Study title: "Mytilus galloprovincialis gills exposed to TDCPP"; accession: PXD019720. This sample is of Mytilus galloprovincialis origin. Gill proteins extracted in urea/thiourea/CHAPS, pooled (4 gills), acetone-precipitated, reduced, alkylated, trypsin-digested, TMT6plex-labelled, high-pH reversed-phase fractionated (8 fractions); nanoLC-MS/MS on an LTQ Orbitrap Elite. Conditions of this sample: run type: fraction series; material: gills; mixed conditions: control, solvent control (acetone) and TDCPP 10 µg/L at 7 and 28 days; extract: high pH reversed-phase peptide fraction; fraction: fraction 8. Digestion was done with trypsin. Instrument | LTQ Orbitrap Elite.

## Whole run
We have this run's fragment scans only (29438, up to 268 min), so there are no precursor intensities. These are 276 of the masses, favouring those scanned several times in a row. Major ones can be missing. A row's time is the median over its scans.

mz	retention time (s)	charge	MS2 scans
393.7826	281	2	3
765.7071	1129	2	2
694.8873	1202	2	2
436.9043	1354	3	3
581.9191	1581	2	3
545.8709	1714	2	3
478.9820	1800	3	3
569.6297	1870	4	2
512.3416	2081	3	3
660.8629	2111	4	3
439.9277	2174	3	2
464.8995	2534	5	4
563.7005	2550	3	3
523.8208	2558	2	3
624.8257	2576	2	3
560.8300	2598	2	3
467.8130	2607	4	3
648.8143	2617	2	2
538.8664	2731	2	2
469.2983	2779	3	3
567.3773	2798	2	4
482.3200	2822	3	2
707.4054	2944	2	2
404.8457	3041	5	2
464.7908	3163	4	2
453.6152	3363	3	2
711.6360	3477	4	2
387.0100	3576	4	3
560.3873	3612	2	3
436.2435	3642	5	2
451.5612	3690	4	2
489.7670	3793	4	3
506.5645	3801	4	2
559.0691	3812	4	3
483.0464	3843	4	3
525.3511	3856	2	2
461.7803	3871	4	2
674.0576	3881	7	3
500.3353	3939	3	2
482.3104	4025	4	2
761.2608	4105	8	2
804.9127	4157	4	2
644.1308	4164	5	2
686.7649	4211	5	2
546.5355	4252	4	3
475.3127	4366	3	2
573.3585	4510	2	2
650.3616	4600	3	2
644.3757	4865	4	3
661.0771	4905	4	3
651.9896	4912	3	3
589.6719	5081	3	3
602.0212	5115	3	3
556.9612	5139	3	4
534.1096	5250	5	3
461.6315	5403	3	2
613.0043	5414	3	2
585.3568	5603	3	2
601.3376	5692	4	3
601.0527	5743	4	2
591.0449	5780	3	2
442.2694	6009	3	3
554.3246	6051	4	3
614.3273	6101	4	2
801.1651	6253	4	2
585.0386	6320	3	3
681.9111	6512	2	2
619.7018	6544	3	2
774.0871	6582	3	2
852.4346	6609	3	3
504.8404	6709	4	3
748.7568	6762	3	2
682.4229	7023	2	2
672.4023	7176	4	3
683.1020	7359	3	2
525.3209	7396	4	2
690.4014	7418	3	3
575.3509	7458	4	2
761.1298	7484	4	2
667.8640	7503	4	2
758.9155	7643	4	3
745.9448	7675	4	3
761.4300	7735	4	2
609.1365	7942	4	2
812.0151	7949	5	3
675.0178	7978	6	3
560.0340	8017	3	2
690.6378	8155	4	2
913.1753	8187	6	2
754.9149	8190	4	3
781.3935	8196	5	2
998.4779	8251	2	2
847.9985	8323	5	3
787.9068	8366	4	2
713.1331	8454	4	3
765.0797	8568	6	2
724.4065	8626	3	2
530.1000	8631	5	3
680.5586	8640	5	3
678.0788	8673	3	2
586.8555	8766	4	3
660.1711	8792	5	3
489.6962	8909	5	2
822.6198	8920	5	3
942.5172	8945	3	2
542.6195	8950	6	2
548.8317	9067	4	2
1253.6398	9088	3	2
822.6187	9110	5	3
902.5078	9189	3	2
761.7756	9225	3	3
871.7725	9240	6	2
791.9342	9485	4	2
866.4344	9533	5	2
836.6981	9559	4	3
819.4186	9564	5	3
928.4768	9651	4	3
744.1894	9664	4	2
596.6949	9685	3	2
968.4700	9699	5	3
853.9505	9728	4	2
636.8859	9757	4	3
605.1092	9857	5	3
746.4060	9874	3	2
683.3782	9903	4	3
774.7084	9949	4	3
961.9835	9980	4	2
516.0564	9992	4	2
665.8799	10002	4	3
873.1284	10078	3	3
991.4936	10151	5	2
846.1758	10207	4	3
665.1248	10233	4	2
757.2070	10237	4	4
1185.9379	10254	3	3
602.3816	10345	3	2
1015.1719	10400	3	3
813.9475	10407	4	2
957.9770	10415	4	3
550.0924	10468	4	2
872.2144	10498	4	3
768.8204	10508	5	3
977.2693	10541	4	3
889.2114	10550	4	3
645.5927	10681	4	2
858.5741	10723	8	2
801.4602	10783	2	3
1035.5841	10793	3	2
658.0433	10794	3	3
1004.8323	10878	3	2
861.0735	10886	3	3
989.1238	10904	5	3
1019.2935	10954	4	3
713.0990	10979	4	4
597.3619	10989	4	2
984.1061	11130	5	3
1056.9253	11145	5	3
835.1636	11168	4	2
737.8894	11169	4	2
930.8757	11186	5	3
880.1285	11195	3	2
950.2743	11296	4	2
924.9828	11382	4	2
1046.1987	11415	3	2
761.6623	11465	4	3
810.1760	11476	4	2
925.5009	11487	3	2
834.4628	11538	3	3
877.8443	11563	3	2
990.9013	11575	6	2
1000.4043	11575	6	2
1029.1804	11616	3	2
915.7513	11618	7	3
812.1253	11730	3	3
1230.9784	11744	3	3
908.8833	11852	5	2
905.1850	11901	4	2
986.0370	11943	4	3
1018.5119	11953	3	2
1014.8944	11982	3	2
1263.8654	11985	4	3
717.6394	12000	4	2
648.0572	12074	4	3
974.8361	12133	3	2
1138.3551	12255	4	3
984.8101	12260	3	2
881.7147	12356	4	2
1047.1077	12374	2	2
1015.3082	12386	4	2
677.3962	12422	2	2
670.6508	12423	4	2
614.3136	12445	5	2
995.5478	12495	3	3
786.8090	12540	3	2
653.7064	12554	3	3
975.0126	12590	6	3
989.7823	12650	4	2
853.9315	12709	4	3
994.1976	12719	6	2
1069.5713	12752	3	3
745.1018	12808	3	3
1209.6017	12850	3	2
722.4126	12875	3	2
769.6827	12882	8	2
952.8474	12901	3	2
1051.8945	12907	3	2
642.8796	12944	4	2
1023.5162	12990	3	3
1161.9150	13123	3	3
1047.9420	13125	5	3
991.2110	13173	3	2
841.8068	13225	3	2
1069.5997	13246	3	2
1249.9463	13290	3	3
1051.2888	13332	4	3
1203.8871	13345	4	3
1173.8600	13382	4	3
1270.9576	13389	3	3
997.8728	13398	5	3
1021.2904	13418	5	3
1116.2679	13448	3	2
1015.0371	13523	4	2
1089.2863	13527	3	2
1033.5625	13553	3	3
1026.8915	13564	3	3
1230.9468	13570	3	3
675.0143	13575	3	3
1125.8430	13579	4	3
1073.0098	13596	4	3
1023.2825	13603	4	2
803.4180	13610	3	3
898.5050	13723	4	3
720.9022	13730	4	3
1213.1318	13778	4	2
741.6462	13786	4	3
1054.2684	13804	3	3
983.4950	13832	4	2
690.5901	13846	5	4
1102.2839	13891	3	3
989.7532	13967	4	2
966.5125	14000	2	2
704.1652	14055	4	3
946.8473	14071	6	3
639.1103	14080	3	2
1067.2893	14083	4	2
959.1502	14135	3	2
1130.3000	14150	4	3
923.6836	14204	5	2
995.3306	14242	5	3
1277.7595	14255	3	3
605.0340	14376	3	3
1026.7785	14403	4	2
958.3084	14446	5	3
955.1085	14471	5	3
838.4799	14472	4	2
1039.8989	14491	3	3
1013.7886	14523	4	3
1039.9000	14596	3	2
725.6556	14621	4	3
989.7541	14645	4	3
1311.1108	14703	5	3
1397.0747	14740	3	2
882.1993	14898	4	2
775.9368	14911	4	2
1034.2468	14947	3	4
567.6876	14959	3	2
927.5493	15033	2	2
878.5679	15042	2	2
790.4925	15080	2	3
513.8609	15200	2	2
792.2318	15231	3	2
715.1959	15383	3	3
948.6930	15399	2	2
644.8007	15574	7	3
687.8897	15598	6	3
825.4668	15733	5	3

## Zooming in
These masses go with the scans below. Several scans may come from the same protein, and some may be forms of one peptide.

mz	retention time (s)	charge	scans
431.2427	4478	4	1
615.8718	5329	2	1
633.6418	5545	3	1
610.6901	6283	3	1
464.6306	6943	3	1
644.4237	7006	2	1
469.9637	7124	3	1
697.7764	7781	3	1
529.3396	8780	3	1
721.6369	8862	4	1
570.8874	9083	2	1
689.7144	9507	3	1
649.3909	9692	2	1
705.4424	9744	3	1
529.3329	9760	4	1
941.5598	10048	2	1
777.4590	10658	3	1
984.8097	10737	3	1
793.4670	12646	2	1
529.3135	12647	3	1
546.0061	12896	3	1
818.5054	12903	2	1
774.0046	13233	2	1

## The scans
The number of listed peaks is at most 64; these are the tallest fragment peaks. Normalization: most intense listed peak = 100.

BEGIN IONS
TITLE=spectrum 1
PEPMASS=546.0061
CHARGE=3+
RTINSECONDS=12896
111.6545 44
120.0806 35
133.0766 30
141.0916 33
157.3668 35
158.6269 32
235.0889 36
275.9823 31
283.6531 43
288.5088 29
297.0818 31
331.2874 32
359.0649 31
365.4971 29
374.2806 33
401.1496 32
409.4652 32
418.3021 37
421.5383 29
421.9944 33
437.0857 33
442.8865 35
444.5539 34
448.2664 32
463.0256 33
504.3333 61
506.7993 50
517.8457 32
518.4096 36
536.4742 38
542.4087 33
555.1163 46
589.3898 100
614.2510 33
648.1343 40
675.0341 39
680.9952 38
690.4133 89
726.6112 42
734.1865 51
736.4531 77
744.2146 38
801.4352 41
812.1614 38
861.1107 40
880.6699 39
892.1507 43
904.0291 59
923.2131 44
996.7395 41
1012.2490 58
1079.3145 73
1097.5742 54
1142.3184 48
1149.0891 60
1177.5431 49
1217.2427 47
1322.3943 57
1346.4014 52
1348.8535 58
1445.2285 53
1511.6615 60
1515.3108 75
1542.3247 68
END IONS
Fragment assignments: 504.3333 (y(2)), 690.4133 (y(3)), 589.3898 (b(3)), 736.4531 (b(4)), 120.0806 (imm(F))
Leading candidate: (+229.16)-VIFFLPWQK(+229.16), 0.90
Protein: Glycerol-3-phosphate dehydrogenase (MGAL_10B063927, A0A8B6FJG6)

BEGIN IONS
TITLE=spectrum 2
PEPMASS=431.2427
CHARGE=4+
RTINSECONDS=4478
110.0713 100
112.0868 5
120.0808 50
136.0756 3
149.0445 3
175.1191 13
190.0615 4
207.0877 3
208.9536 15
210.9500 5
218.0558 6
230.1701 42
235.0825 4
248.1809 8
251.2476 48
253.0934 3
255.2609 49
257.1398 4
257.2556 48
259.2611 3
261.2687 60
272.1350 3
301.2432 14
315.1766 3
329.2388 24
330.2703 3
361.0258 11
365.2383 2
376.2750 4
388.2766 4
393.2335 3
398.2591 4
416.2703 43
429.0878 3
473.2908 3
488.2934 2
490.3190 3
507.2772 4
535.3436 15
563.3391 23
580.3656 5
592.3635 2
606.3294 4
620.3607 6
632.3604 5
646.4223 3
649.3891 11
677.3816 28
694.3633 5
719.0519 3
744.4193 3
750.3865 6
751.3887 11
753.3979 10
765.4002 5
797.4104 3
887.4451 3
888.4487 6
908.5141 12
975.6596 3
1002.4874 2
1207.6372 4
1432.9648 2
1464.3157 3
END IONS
Fragment assignments: 175.1191 (y(1)), 646.4223 (y(3)), 908.5141 (y(5)), 329.2388 (b(1)), 416.2703 (b(2)), 563.3391 (b(3)), 677.3816 (b(4)), 272.1350 (y(2)-NH3), 744.4193 (y(4)-NH3), 398.2591 (b(2)-H2O), 797.4104 (b(5)-NH3), 301.2432 (a(1)), 388.2766 (a(2)), 535.3436 (a(3)), 649.3891 (a(4)), 473.2908 (internal-DK(+229.16)), 620.3607 (internal-FDK(+229.16)), 110.0713 (imm(H)), 112.0868 (imm(R-NH3)), 120.0808 (imm(F)), 230.1701 (intact tag)
Leading candidate: (+229.16)-VSFNHFDK(+229.16)NR, 0.99
Protein: Actinin alpha (MGAL_10B074205, A0A8B6H3U1)

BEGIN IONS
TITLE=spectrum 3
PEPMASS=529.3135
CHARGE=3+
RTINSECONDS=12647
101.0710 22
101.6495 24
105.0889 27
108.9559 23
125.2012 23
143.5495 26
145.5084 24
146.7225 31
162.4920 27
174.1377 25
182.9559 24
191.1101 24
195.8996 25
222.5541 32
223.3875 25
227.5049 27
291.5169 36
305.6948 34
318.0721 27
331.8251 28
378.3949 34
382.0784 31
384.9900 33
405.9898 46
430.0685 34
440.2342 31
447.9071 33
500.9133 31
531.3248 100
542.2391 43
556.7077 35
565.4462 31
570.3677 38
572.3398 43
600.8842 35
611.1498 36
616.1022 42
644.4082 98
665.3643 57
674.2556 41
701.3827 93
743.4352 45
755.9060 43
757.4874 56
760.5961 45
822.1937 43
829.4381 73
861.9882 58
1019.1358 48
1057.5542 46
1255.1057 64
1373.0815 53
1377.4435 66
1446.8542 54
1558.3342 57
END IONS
Fragment assignments: 531.3248 (y(5)), 644.4082 (y(6)), 757.4874 (y(7)), 572.3398 (b(3)), 701.3827 (b(4)), 829.4381 (b(5)), 101.0710 (imm(Q))
Leading candidate: (+229.16)-VGWEQLLTAIAR, 0.90
Protein: Actinin alpha (MGAL_10B074205, A0A8B6H3U1)

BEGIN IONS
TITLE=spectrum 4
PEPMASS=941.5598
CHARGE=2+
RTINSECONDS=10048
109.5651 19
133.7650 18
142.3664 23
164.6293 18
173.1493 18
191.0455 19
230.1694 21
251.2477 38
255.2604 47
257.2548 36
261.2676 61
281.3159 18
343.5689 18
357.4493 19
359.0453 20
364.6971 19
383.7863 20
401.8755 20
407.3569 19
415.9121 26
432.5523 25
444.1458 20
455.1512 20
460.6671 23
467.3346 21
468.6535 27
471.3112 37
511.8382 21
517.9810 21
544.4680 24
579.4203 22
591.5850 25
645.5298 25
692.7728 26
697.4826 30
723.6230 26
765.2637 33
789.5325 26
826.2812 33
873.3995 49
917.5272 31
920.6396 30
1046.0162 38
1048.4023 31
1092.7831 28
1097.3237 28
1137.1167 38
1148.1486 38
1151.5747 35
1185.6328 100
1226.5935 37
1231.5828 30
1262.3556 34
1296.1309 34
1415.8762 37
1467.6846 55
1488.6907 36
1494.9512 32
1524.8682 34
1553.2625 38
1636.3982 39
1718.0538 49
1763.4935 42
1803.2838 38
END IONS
Fragment assignments: 917.5272 (y(8)), 1185.6328 (y(11)), 1524.8682 (y(14)), 471.3112 (b(2)), 697.4826 (b(4)), 230.1694 (intact tag)
Leading candidate: (+229.16)-QLLLPGNPQGTFLVR, 0.90
Protein: Tyrosine-protein kinase (MGAL_10B062875, A0A8B6HGT8)

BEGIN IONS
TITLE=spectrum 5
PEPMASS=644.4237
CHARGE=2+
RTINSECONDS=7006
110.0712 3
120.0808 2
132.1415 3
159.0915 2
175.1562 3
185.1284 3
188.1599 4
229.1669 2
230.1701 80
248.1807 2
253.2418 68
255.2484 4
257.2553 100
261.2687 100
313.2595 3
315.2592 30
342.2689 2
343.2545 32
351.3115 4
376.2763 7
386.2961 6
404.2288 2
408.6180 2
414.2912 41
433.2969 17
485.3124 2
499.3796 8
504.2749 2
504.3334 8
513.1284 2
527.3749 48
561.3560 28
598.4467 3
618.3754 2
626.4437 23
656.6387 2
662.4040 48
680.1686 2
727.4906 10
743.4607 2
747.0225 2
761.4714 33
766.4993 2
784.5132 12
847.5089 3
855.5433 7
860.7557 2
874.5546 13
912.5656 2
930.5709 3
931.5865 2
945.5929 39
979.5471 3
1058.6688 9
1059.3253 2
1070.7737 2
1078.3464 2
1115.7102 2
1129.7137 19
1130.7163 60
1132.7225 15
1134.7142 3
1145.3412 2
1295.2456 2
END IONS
Fragment assignments: 376.2763 (y(1)), 433.2969 (y(2)), 504.3334 (y(3)), 561.3560 (y(4)), 662.4040 (y(5)), 761.4714 (y(6)), 874.5546 (y(7)), 945.5929 (y(8)), 343.2545 (b(1)), 414.2912 (b(2)), 527.3749 (b(3)), 626.4437 (b(4)), 727.4906 (b(5)), 784.5132 (b(6)), 855.5433 (b(7)), 912.5656 (b(8)), 743.4607 (y(6)-H2O), 766.4993 (b(6)-H2O), 315.2592 (a(1)), 386.2961 (a(2)), 499.3796 (a(3)), 598.4467 (a(4)), 185.1284 (internal-AL), 230.1701 (intact tag)
Leading candidate: (+229.16)-IALVTGAGK(+229.16), 0.99
Protein: L-xylulose reductase (MGAL_10B008410, A0A8B6DA65)

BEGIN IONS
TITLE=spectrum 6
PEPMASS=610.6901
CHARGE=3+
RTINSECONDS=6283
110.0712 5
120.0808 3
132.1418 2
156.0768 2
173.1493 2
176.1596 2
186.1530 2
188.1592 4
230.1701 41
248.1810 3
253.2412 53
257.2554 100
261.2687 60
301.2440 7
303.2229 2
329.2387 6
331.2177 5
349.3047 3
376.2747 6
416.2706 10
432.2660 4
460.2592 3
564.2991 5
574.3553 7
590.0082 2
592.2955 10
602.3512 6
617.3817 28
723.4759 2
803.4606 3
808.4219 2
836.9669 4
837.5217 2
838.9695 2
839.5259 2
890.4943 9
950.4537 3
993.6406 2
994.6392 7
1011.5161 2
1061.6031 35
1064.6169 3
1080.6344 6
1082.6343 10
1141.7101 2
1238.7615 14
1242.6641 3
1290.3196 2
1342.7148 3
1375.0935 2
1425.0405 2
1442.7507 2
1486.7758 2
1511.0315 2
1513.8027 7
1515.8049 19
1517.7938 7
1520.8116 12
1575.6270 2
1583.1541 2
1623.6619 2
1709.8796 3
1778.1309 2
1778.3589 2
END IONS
Fragment assignments: 376.2747 (y(1)), 994.6392 (y(5)), 1141.7101 (y(6)), 1238.7615 (y(7)), 331.2177 (b(1)), 432.2660 (b(2)), 592.2955 (b(3)), 950.4537 (b(7)), 303.2229 (a(1)), 564.2991 (a(3)), 120.0808 (imm(F)), 230.1701 (intact tag)
Leading candidate: (+229.16)-TTC(+57.02)PFGGFK(+229.16)K(+229.16), 0.90
Protein: Omega-crystallin (MGAL_10B023521, A0A8B6GKQ4)

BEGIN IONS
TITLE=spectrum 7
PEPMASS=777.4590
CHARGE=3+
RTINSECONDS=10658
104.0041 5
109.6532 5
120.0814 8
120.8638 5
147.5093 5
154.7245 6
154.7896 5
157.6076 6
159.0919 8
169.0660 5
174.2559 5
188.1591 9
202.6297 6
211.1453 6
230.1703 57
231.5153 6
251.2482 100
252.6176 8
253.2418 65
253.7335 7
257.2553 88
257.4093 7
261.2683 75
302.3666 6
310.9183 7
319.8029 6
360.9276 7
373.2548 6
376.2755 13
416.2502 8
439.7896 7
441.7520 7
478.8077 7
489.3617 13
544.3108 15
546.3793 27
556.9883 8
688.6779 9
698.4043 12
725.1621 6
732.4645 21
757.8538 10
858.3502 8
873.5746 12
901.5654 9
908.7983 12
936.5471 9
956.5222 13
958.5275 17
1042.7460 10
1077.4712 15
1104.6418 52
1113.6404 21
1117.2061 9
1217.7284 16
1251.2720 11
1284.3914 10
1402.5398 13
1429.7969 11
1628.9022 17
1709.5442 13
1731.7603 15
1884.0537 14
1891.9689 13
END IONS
Fragment assignments: 376.2755 (y(1)), 489.3617 (y(2)), 546.3793 (y(3)), 732.4645 (y(4)), 936.5471 (y(6)), 1104.6418 (y(8)), 1217.7284 (y(9)), 1429.7969 (y(11)), 416.2502 (b(1)), 544.3108 (b(2)), 901.5654 (b(3)), 1113.6404 (b(5)), 873.5746 (a(3)), 698.4043 (internal-QK(+229.16)PD), 120.0814 (imm(F)), 159.0919 (imm(W)), 230.1703 (intact tag)
Leading candidate: (+229.16)-WQK(+229.16)PDLPAGFWGLK(+229.16), 0.99
Protein: Uncharacterized protein (MGAL_10B063965, A0A8B6E9W8)

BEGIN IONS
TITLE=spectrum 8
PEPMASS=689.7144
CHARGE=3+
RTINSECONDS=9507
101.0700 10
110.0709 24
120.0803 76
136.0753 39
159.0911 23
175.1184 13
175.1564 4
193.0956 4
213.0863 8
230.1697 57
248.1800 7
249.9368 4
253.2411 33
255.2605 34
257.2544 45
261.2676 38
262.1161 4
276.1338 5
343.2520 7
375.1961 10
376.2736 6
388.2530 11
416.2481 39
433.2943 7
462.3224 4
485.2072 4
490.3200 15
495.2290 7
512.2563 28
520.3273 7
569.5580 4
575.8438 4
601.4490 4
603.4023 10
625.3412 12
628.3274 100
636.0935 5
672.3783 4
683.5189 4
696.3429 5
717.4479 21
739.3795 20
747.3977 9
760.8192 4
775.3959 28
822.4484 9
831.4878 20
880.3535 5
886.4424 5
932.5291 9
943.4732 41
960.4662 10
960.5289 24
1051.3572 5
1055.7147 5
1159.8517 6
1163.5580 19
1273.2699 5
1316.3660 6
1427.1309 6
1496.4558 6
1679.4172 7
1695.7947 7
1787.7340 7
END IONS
Fragment assignments: 376.2736 (y(1)), 433.2943 (y(2)), 520.3273 (y(3)), 822.4484 (y(6)), 343.2520 (b(1)), 490.3200 (b(2)), 603.4023 (b(3)), 717.4479 (b(4)), 831.4878 (b(5)), 960.5289 (b(6)), 462.3224 (a(2)), 932.5291 (a(6)), 120.0803 (imm(F)), 159.0911 (imm(W)), 230.1697 (intact tag)
Leading candidate: (+229.16)-LFINNEWVNSTSGK(+229.16), 0.99
Protein: Omega-crystallin (MGAL_10B023521, A0A8B6GKQ4)
Probably co-isolated: (+229.16)-WPDFQGYGFNLHAER/3 at m/z 689.34, with 175.1184 (y(1)), 375.1961 (y(3)), 512.2563 (y(4)), 625.3412 (y(5)), 628.3274 (b(3)), 739.3795 (y(6)), 775.3959 (b(4)), 886.4424 (y(7)), 943.4732 (y(8)), 960.4662 (b(6)), 1163.5580 (y(10))

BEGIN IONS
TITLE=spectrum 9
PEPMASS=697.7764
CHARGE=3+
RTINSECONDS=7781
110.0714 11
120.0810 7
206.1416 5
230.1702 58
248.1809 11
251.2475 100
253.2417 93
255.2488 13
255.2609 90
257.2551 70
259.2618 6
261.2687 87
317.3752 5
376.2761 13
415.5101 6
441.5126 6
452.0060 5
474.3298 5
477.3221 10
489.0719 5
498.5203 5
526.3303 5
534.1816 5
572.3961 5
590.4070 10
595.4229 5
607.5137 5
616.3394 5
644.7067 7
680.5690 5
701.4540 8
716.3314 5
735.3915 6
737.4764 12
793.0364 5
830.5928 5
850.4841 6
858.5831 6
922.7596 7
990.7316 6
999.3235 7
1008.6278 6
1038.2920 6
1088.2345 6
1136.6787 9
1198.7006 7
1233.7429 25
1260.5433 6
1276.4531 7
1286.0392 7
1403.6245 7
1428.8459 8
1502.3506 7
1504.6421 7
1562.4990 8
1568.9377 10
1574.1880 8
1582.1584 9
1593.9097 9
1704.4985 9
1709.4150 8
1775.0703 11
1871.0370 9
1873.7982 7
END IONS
Fragment assignments: 376.2761 (y(1)), 477.3221 (y(2)), 590.4070 (y(3)), 737.4764 (y(4)), 1008.6278 (y(7)), 1136.6787 (y(8)), 1233.7429 (y(9)), 858.5831 (b(4)), 572.3961 (y(3)-H2O), 120.0810 (imm(F)), 230.1702 (intact tag)
Leading candidate: (+229.16)-LASK(+229.16)PQGTLFLTK(+229.16), 0.90
Protein: Dynein heavy chain tail domain-containing protein (MGAL_10B090015, A0A8B6D0I8)

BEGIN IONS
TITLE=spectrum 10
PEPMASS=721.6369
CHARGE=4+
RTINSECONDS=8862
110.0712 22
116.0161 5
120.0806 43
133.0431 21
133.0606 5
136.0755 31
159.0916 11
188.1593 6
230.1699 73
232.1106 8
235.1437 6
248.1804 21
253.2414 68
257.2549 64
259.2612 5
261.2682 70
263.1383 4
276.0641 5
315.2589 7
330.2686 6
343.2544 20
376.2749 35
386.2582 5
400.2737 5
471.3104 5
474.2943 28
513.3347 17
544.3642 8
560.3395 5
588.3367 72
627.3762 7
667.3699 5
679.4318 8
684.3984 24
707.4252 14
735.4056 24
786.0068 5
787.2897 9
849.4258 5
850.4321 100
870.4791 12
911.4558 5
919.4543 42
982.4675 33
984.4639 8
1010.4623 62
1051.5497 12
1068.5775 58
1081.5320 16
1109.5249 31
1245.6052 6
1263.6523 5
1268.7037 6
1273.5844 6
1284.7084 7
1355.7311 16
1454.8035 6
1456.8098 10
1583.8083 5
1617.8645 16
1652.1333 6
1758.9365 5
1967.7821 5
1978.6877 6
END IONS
Fragment assignments: 376.2749 (y(1)), 513.3347 (y(2)), 627.3762 (y(3)), 684.3984 (y(4)), 870.4791 (y(5)), 1068.5775 (y(7)), 343.2544 (b(1)), 474.2943 (b(2)), 588.3367 (b(3)), 735.4056 (b(4)), 850.4321 (b(5)), 1010.4623 (b(6)), 1109.5249 (b(7)), 667.3699 (y(4)-NH3), 1051.5497 (y(7)-NH3), 315.2589 (a(1)), 560.3395 (a(3)), 982.4675 (a(6)), 1081.5320 (a(7)), 235.1437 (internal-VY-CO), 263.1383 (internal-VY), 276.0641 (internal-DC(+57.02)), 544.3642 (internal-VSK(+229.16)), 707.4252 (internal-YVSK(+229.16)), 110.0712 (imm(H)), 120.0806 (imm(F)), 133.0431 (imm(C(cam))), 136.0755 (imm(Y)), 159.0916 (imm(W)), 230.1699 (intact tag)
Leading candidate: (+229.16)-LMNFDC(+57.02)VYVSK(+229.16)PTWGNHK(+229.16), 0.99
Protein: aspartate transaminase (MGAL_10B042773, A0A8B6GLQ5)

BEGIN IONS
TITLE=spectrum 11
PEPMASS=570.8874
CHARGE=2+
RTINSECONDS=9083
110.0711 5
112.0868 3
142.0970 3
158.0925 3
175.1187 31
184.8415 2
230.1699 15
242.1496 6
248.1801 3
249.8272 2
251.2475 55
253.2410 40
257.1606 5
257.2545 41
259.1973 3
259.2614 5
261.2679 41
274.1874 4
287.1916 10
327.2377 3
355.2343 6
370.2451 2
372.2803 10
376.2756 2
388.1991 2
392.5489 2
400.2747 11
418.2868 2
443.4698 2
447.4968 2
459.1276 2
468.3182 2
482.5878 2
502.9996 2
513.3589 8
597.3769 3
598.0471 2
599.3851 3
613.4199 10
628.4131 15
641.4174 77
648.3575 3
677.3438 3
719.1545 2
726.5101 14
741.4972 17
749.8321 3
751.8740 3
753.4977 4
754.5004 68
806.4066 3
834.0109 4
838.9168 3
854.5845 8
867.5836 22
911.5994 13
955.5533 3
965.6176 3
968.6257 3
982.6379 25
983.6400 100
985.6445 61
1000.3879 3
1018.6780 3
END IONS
Fragment assignments: 175.1187 (y(1)), 274.1874 (y(2)), 628.4131 (y(6)), 741.4972 (y(7)), 854.5845 (y(8)), 287.1916 (b(1)), 400.2747 (b(2)), 513.3589 (b(3)), 641.4174 (b(5)), 754.5004 (b(6)), 867.5836 (b(7)), 158.0925 (y(1)-NH3), 257.1606 (y(2)-NH3), 370.2451 (y(3)-NH3), 259.1973 (a(1)), 372.2803 (a(2)), 613.4199 (a(5)), 726.5101 (a(6)), 242.1496 (internal-IGA), 355.2343 (internal-LIGA), 112.0868 (imm(R-NH3)), 230.1699 (intact tag)
Leading candidate: (+229.16)-GLIGALIVR, 0.99
Protein: Uncharacterized protein (MGAL_10B039392, A0A8B6ENM9)

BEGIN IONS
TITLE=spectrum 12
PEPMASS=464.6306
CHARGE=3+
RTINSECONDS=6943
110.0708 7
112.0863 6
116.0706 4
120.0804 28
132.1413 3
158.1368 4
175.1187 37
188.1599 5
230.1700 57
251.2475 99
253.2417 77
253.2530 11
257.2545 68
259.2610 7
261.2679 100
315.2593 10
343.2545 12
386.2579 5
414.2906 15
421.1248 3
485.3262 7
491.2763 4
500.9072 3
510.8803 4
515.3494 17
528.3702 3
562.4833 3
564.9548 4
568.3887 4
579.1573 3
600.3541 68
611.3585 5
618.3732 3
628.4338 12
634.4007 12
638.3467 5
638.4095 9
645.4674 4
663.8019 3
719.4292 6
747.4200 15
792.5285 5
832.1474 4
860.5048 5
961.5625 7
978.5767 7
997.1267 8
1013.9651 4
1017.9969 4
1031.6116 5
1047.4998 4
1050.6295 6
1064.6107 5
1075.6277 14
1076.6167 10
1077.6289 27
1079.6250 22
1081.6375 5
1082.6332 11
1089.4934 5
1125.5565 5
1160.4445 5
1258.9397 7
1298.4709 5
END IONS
Fragment assignments: 175.1187 (y(1)), 645.4674 (y(3)), 792.5285 (y(4)), 343.2545 (b(1)), 414.2906 (b(2)), 485.3262 (b(3)), 600.3541 (b(4)), 747.4200 (b(5)), 860.5048 (b(6)), 515.3494 (y(2)-NH3), 628.4338 (y(3)-NH3), 961.5625 (y(6)-NH3), 1031.6116 (y(7)-H2O), 315.2593 (a(1)), 719.4292 (a(5)), 112.0863 (imm(R-NH3)), 120.0804 (imm(F)), 230.1700 (intact tag)
Leading candidate: (+229.16)-LAADFLK(+229.16)R, 0.99
Protein: aspartate transaminase (MGAL_10B042773, A0A8B6GLQ5)

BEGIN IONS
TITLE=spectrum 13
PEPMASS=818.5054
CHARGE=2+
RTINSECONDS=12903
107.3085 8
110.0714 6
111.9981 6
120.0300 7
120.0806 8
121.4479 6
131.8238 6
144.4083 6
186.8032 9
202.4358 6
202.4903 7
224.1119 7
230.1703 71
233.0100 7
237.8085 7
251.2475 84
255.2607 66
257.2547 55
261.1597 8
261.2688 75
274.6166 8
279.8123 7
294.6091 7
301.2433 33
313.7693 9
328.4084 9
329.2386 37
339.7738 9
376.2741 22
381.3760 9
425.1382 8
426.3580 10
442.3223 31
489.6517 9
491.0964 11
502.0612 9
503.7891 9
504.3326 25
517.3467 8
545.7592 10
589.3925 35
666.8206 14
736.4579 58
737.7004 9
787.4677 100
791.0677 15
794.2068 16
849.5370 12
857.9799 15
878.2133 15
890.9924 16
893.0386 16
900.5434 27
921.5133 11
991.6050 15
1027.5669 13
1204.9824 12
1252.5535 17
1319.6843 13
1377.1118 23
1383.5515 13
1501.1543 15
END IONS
Same neutral mass as scan 1, at another charge and at about the same time. Recurring here: that scan's b(3), b(4) and y(2).
Fragment assignments: 376.2741 (y(1)), 504.3326 (y(2)), 787.4677 (y(4)), 900.5434 (y(5)), 329.2386 (b(1)), 442.3223 (b(2)), 589.3925 (b(3)), 736.4579 (b(4)), 849.5370 (b(5)), 301.2433 (a(1)), 120.0806 (imm(F)), 230.1703 (intact tag)
Leading candidate: (+229.16)-VIFFLPWQK(+229.16), 0.99
Protein: Glycerol-3-phosphate dehydrogenase (MGAL_10B063927, A0A8B6FJG6)

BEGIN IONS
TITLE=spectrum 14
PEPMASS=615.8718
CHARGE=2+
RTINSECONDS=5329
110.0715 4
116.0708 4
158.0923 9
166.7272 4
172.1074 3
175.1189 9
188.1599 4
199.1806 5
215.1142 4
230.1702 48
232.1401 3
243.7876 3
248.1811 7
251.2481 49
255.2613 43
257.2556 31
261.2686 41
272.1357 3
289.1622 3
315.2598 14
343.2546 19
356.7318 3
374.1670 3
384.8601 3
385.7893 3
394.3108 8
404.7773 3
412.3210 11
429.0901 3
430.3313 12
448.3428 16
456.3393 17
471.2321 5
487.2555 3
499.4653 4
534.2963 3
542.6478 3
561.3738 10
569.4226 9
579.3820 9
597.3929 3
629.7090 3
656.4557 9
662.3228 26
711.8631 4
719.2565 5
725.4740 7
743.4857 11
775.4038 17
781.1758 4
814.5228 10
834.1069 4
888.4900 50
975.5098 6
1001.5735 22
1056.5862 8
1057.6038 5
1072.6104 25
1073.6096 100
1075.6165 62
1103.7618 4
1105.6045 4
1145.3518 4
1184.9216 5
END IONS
Fragment assignments: 175.1189 (y(1)), 232.1401 (y(2)), 289.1622 (y(3)), 662.3228 (y(7)), 775.4038 (y(8)), 888.4900 (y(9)), 343.2546 (b(1)), 456.3393 (b(2)), 569.4226 (b(3)), 656.4557 (b(4)), 743.4857 (b(5)), 814.5228 (b(6)), 158.0923 (y(1)-NH3), 215.1142 (y(2)-NH3), 272.1357 (y(3)-NH3), 471.2321 (y(5)-NH3), 725.4740 (b(5)-H2O), 315.2598 (a(1)), 374.1670 (internal-SSAQ), 230.1702 (intact tag)
Leading candidate: (+229.16)-ILISSAQGGR, 0.99
Protein: Annexin (MGAL_10B030904, A0A8B6CGX2)

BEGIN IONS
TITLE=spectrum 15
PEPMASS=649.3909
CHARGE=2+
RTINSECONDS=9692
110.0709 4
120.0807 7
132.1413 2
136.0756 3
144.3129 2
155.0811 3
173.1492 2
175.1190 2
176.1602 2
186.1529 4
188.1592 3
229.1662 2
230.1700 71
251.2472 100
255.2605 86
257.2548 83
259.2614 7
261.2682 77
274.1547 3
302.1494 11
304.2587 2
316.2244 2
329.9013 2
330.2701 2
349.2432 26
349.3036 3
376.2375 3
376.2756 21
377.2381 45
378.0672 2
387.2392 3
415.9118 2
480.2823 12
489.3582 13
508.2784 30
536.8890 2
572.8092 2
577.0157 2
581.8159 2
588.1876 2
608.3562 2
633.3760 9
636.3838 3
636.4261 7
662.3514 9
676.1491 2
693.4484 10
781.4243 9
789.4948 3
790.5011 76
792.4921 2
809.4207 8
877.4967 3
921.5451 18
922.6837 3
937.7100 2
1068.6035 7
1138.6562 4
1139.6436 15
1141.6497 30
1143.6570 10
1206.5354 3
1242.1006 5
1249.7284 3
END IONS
Fragment assignments: 376.2756 (y(1)), 489.3582 (y(2)), 636.4261 (y(3)), 693.4484 (y(4)), 790.5011 (y(5)), 921.5451 (y(6)), 377.2381 (b(1)), 508.2784 (b(2)), 662.3514 (b(4)), 809.4207 (b(5)), 387.2392 (y(5)-NH3²⁺), 349.2432 (a(1)), 480.2823 (a(2)), 781.4243 (a(5)), 302.1494 (internal-PGF), 120.0807 (imm(F)), 230.1700 (intact tag)
Leading candidate: (+229.16)-FMPGFLK(+229.16), 0.99
Protein: Inorganic pyrophosphatase (MGAL_10B029702, A0A8B6HD25)

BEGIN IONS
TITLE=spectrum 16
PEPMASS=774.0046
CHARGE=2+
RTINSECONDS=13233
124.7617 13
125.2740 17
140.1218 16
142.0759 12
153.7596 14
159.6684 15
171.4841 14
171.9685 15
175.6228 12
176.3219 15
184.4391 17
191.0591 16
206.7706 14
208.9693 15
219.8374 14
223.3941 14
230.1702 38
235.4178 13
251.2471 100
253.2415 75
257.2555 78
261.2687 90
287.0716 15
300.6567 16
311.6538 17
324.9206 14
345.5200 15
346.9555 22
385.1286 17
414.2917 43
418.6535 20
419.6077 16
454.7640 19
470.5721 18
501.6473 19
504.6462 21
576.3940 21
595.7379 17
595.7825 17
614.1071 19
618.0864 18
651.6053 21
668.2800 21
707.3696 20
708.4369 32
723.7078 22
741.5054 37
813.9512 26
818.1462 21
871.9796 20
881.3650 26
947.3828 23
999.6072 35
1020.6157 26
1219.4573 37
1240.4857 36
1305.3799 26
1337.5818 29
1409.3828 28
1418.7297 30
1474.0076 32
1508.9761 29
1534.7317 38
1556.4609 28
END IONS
Fragment assignments: 576.3940 (y(3)), 1020.6157 (y(7)), 414.2917 (b(2)), 741.5054 (b(5)), 230.1702 (intact tag)
Leading candidate: (+229.16)-ALLTLVMSIK(+229.16), 0.30
Protein: Annexin (MGAL_10B030904, A0A8B6CGX2), if the peptide is right

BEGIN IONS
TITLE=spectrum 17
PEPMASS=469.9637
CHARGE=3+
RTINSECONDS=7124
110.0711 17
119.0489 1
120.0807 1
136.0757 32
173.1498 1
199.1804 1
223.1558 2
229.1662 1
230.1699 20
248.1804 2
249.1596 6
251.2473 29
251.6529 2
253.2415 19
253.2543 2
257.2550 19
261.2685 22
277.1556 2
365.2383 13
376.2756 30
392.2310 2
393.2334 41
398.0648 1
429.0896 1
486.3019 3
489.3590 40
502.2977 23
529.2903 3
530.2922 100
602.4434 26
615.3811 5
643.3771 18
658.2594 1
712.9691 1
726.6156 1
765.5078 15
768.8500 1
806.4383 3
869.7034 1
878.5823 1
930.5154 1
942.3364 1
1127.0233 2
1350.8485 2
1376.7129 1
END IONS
Fragment assignments: 376.2756 (y(1)), 489.3590 (y(2)), 602.4434 (y(3)), 765.5078 (y(4)), 878.5823 (y(5)), 393.2334 (b(1)), 530.2922 (b(2)), 643.3771 (b(3)), 806.4383 (b(4)), 365.2383 (a(1)), 502.2977 (a(2)), 615.3811 (a(3)), 249.1596 (internal-IY-CO), 277.1556 (internal-IY), 110.0711 (imm(H)), 136.0757 (imm(Y)), 230.1699 (intact tag)
Leading candidate: (+229.16)-YHIYLLK(+229.16), 0.99
Protein: aspartate transaminase (MGAL_10B042773, A0A8B6GLQ5)

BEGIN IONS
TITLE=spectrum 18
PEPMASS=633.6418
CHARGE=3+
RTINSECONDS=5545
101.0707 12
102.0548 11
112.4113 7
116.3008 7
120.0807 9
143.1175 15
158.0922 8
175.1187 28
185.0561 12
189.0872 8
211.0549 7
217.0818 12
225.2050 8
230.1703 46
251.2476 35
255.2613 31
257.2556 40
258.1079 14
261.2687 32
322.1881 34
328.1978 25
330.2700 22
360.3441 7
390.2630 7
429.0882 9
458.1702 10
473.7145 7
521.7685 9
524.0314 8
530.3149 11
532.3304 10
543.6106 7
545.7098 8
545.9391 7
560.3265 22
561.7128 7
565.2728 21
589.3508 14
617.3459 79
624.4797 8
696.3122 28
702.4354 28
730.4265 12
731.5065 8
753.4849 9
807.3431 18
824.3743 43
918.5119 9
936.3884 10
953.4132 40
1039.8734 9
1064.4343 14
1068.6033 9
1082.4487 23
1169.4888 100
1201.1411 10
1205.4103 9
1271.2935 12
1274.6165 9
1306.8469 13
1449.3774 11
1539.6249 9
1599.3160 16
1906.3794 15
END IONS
Fragment assignments: 175.1187 (y(1)), 322.1881 (y(2)), 565.2728 (y(4)), 696.3122 (y(5)), 824.3743 (y(6)), 953.4132 (y(7)), 1082.4487 (y(8)), 1169.4888 (y(9)), 560.3265 (b(3)), 617.3459 (b(4)), 730.4265 (b(5)), 158.0922 (y(1)-NH3), 807.3431 (y(6)-NH3), 936.3884 (y(7)-NH3), 185.0561 (b(2)-H2O), 532.3304 (a(3)), 589.3508 (a(4)), 702.4354 (a(5)), 189.0872 (internal-SE-CO), 217.0818 (internal-SE), 258.1079 (internal-EQ), 101.0707 (imm(Q)), 102.0548 (imm(E)), 120.0807 (imm(F)), 230.1703 (intact tag)
Leading candidate: DSK(+229.16)GISEEQMNEFR, 0.99
Protein: Actinin alpha (MGAL_10B074205, A0A8B6H3U1)

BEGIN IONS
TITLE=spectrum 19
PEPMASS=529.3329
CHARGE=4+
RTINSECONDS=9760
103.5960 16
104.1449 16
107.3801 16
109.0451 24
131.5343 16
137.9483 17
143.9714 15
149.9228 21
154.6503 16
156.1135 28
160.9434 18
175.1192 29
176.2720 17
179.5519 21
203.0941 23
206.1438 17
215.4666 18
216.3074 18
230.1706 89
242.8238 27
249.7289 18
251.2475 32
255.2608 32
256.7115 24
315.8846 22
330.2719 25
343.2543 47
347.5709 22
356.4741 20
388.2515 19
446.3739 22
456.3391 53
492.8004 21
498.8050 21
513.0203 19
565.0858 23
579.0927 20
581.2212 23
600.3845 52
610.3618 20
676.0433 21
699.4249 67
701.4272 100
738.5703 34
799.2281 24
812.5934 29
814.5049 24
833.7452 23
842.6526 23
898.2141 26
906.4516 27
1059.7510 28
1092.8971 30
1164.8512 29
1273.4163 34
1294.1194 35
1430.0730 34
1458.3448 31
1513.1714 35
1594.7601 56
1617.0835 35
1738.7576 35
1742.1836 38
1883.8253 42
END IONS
Fragment assignments: 175.1192 (y(1)), 600.3845 (y(5)), 701.4272 (y(6)), 343.2543 (b(1)), 456.3391 (b(2)), 699.4249 (b(5)), 230.1706 (intact tag)
Leading candidate: (+229.16)-ILAGDK(+229.16)PFITAQILR, 0.99
Protein: Actinin alpha (MGAL_10B074205, A0A8B6H3U1)

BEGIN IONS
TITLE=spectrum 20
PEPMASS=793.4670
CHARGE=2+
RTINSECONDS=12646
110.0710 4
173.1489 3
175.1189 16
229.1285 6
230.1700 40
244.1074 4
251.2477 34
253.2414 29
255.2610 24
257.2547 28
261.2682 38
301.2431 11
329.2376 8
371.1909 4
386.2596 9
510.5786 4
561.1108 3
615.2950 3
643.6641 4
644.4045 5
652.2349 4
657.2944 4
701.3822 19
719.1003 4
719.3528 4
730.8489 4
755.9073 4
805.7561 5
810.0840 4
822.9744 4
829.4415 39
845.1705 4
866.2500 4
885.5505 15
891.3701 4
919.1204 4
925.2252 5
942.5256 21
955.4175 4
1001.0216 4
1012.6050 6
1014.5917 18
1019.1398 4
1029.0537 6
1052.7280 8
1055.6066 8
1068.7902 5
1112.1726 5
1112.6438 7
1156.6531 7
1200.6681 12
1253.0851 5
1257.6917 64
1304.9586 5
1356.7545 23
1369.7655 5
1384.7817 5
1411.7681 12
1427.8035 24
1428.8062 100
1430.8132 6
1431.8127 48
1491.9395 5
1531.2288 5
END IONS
The same neutral mass as scan 3, in a different charge state and at about the same time. Shared peaks include that scan's b(4), b(5) and y(6).
Fragment assignments: 175.1189 (y(1)), 644.4045 (y(6)), 885.5505 (y(8)), 1014.5917 (y(9)), 1200.6681 (y(10)), 1257.6917 (y(11)), 329.2376 (b(1)), 386.2596 (b(2)), 701.3822 (b(4)), 829.4415 (b(5)), 942.5256 (b(6)), 1055.6066 (b(7)), 1156.6531 (b(8)), 229.1285 (y(2)-NH3), 301.2431 (a(1)), 371.1909 (internal-EQL), 230.1700 (intact tag)
Leading candidate: (+229.16)-VGWEQLLTAIAR, 0.99
Protein: Actinin alpha (MGAL_10B074205, A0A8B6H3U1)

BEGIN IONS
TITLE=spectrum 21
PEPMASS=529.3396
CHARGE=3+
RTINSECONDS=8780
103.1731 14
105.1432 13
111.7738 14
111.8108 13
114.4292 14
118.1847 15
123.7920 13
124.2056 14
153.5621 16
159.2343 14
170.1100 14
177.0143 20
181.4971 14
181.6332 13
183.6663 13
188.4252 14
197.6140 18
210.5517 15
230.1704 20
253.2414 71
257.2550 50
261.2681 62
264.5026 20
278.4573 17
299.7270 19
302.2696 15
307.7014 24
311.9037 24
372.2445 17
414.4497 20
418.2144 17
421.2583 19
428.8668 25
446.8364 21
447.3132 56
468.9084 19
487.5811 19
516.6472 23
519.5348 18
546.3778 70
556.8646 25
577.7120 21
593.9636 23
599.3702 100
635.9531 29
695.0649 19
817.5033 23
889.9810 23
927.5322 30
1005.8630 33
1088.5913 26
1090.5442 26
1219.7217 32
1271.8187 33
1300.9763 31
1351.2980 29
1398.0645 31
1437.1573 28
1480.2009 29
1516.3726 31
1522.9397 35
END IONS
Fragment assignments: 447.3132 (y(2)), 546.3778 (y(3)), 372.2445 (b(2)), 599.3702 (b(4)), 927.5322 (b(7)), 230.1704 (intact tag)
Leading candidate: (+229.16)-AALNISQIVAK(+229.16), 0.98
Protein: L-xylulose reductase (MGAL_10B008410, A0A8B6DA65)

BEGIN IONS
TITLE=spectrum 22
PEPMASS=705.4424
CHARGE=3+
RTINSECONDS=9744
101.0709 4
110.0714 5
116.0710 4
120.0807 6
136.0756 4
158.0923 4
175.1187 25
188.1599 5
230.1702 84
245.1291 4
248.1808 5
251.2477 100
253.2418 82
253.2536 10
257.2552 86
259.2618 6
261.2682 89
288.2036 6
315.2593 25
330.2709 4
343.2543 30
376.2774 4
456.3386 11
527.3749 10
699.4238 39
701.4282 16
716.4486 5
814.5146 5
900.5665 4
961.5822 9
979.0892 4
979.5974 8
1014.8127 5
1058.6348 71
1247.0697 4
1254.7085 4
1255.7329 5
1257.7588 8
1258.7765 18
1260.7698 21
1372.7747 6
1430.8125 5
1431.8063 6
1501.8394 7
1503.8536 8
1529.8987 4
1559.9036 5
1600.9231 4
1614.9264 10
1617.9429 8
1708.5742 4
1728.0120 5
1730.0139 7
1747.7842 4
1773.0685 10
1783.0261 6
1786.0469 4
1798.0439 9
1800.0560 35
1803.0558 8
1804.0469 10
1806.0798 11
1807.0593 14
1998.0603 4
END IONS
Same neutral mass as scan 19, in a different charge state and at about the same time. Recurring here: that scan's b(1), b(2), b(5), y(1) and y(6).
Fragment assignments: 175.1187 (y(1)), 288.2036 (y(2)), 701.4282 (y(6)), 814.5146 (y(7)), 961.5822 (y(8)), 1058.6348 (y(9)), 343.2543 (b(1)), 456.3386 (b(2)), 527.3749 (b(3)), 699.4238 (b(5)), 158.0923 (y(1)-NH3), 315.2593 (a(1)), 101.0709 (imm(Q)), 120.0807 (imm(F)), 230.1702 (intact tag)
Leading candidate: (+229.16)-ILAGDK(+229.16)PFITAQILR, 0.99
Protein: Actinin alpha (MGAL_10B074205, A0A8B6H3U1)

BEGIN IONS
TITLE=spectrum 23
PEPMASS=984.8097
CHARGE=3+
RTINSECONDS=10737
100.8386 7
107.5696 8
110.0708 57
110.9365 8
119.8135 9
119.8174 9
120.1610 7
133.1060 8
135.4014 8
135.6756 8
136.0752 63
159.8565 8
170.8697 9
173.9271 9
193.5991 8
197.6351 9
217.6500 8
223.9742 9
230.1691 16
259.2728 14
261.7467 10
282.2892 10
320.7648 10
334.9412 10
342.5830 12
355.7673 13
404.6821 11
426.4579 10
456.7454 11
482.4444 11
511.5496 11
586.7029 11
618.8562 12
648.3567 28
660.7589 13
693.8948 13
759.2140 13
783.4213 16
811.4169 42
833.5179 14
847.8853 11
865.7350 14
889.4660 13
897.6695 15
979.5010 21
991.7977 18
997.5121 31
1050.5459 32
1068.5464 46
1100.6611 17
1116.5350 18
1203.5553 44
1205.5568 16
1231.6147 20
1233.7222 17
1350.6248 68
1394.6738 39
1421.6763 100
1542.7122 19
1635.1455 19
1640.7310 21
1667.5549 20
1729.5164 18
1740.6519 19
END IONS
Fragment assignments: 1116.5350 (y(11)), 1203.5553 (y(12)), 1350.6248 (y(13)), 1421.6763 (y(14)), 648.3567 (b(4)), 811.4169 (b(5)), 997.5121 (b(7)), 1068.5464 (b(8)), 1231.6147 (b(9)), 1394.6738 (b(10)), 979.5010 (b(7)-H2O), 1050.5459 (b(8)-H2O), 783.4213 (a(5)), 110.0708 (imm(H)), 136.0752 (imm(Y)), 230.1691 (intact tag)
Leading candidate: (+229.16)-SVMTYVSAYYHAFSGAQQAETAANR, 0.90
Protein: Actinin alpha (MGAL_10B074205, A0A8B6H3U1)

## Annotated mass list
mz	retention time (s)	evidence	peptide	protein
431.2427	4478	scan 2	(+229.16)-VSFNHFDK(+229.16)NR	Actinin alpha (A0A8B6H3U1)
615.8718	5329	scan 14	(+229.16)-ILISSAQGGR	Annexin (A0A8B6CGX2)
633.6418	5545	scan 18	DSK(+229.16)GISEEQMNEFR	Actinin alpha (A0A8B6H3U1)
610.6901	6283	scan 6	(+229.16)-TTC(+57.02)PFGGFK(+229.16)K(+229.16)	Omega-crystallin (A0A8B6GKQ4)
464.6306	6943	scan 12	(+229.16)-LAADFLK(+229.16)R	aspartate transaminase (A0A8B6GLQ5)
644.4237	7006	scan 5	(+229.16)-IALVTGAGK(+229.16)	L-xylulose reductase (A0A8B6DA65)
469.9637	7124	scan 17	(+229.16)-YHIYLLK(+229.16)	aspartate transaminase (A0A8B6GLQ5)
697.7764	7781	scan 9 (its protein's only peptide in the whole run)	(+229.16)-LASK(+229.16)PQGTLFLTK(+229.16)	Dynein heavy chain tail domain-containing protein (A0A8B6D0I8) (rests on one peptide)
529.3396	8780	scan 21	(+229.16)-AALNISQIVAK(+229.16)	L-xylulose reductase (A0A8B6DA65)
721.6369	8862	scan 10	(+229.16)-LMNFDC(+57.02)VYVSK(+229.16)PTWGNHK(+229.16)	aspartate transaminase (A0A8B6GLQ5)
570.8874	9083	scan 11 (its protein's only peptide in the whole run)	(+229.16)-GLIGALIVR	Uncharacterized protein (A0A8B6ENM9) (rests on one peptide)
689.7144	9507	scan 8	(+229.16)-LFINNEWVNSTSGK(+229.16)	Omega-crystallin (A0A8B6GKQ4)
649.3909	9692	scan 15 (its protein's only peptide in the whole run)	(+229.16)-FMPGFLK(+229.16)	Inorganic pyrophosphatase (A0A8B6HD25) (rests on one peptide)
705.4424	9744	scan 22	(+229.16)-ILAGDK(+229.16)PFITAQILR	Actinin alpha (A0A8B6H3U1)
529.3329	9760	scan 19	(+229.16)-ILAGDK(+229.16)PFITAQILR	Actinin alpha (A0A8B6H3U1)
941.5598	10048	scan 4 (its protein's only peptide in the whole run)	(+229.16)-QLLLPGNPQGTFLVR	Tyrosine-protein kinase (A0A8B6HGT8) (rests on one peptide)
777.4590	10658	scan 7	(+229.16)-WQK(+229.16)PDLPAGFWGLK(+229.16)	Uncharacterized protein (A0A8B6E9W8)
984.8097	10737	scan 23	(+229.16)-SVMTYVSAYYHAFSGAQQAETAANR	Actinin alpha (A0A8B6H3U1)
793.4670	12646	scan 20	(+229.16)-VGWEQLLTAIAR	Actinin alpha (A0A8B6H3U1)
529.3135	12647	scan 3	(+229.16)-VGWEQLLTAIAR	Actinin alpha (A0A8B6H3U1)
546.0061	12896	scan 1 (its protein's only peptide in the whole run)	(+229.16)-VIFFLPWQK(+229.16)	Glycerol-3-phosphate dehydrogenase (A0A8B6FJG6) (rests on one peptide)
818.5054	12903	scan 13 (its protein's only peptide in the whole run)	(+229.16)-VIFFLPWQK(+229.16)	Glycerol-3-phosphate dehydrogenase (A0A8B6FJG6) (rests on one peptide)
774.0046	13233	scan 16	(+229.16)-ALLTLVMSIK(+229.16) (only a guess)	Annexin (A0A8B6CGX2), if the peptide is right

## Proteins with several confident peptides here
- Scans 2, 3, 18, 19, 20, 22 and 23: 5 peptides of Actinin alpha (MGAL_10B074205, A0A8B6H3U1). These scans cover residues 47-71, 524-535, 548-571 and 644-658 of its 701 residues.
- Scans 5 and 21: 2 peptides of L-xylulose reductase (MGAL_10B008410, A0A8B6DA65). These scans cover residues 9-17 and 88-98 of its 229 residues.
- Scans 6 and 8: 2 peptides of Omega-crystallin (MGAL_10B023521, A0A8B6GKQ4). These scans cover residues 17-30 and 456-465 of its 540 residues.
- Scans 10, 12 and 17: 3 peptides of aspartate transaminase (MGAL_10B042773, A0A8B6GLQ5). These scans cover residues 113-138 and 371-377 of its 408 residues.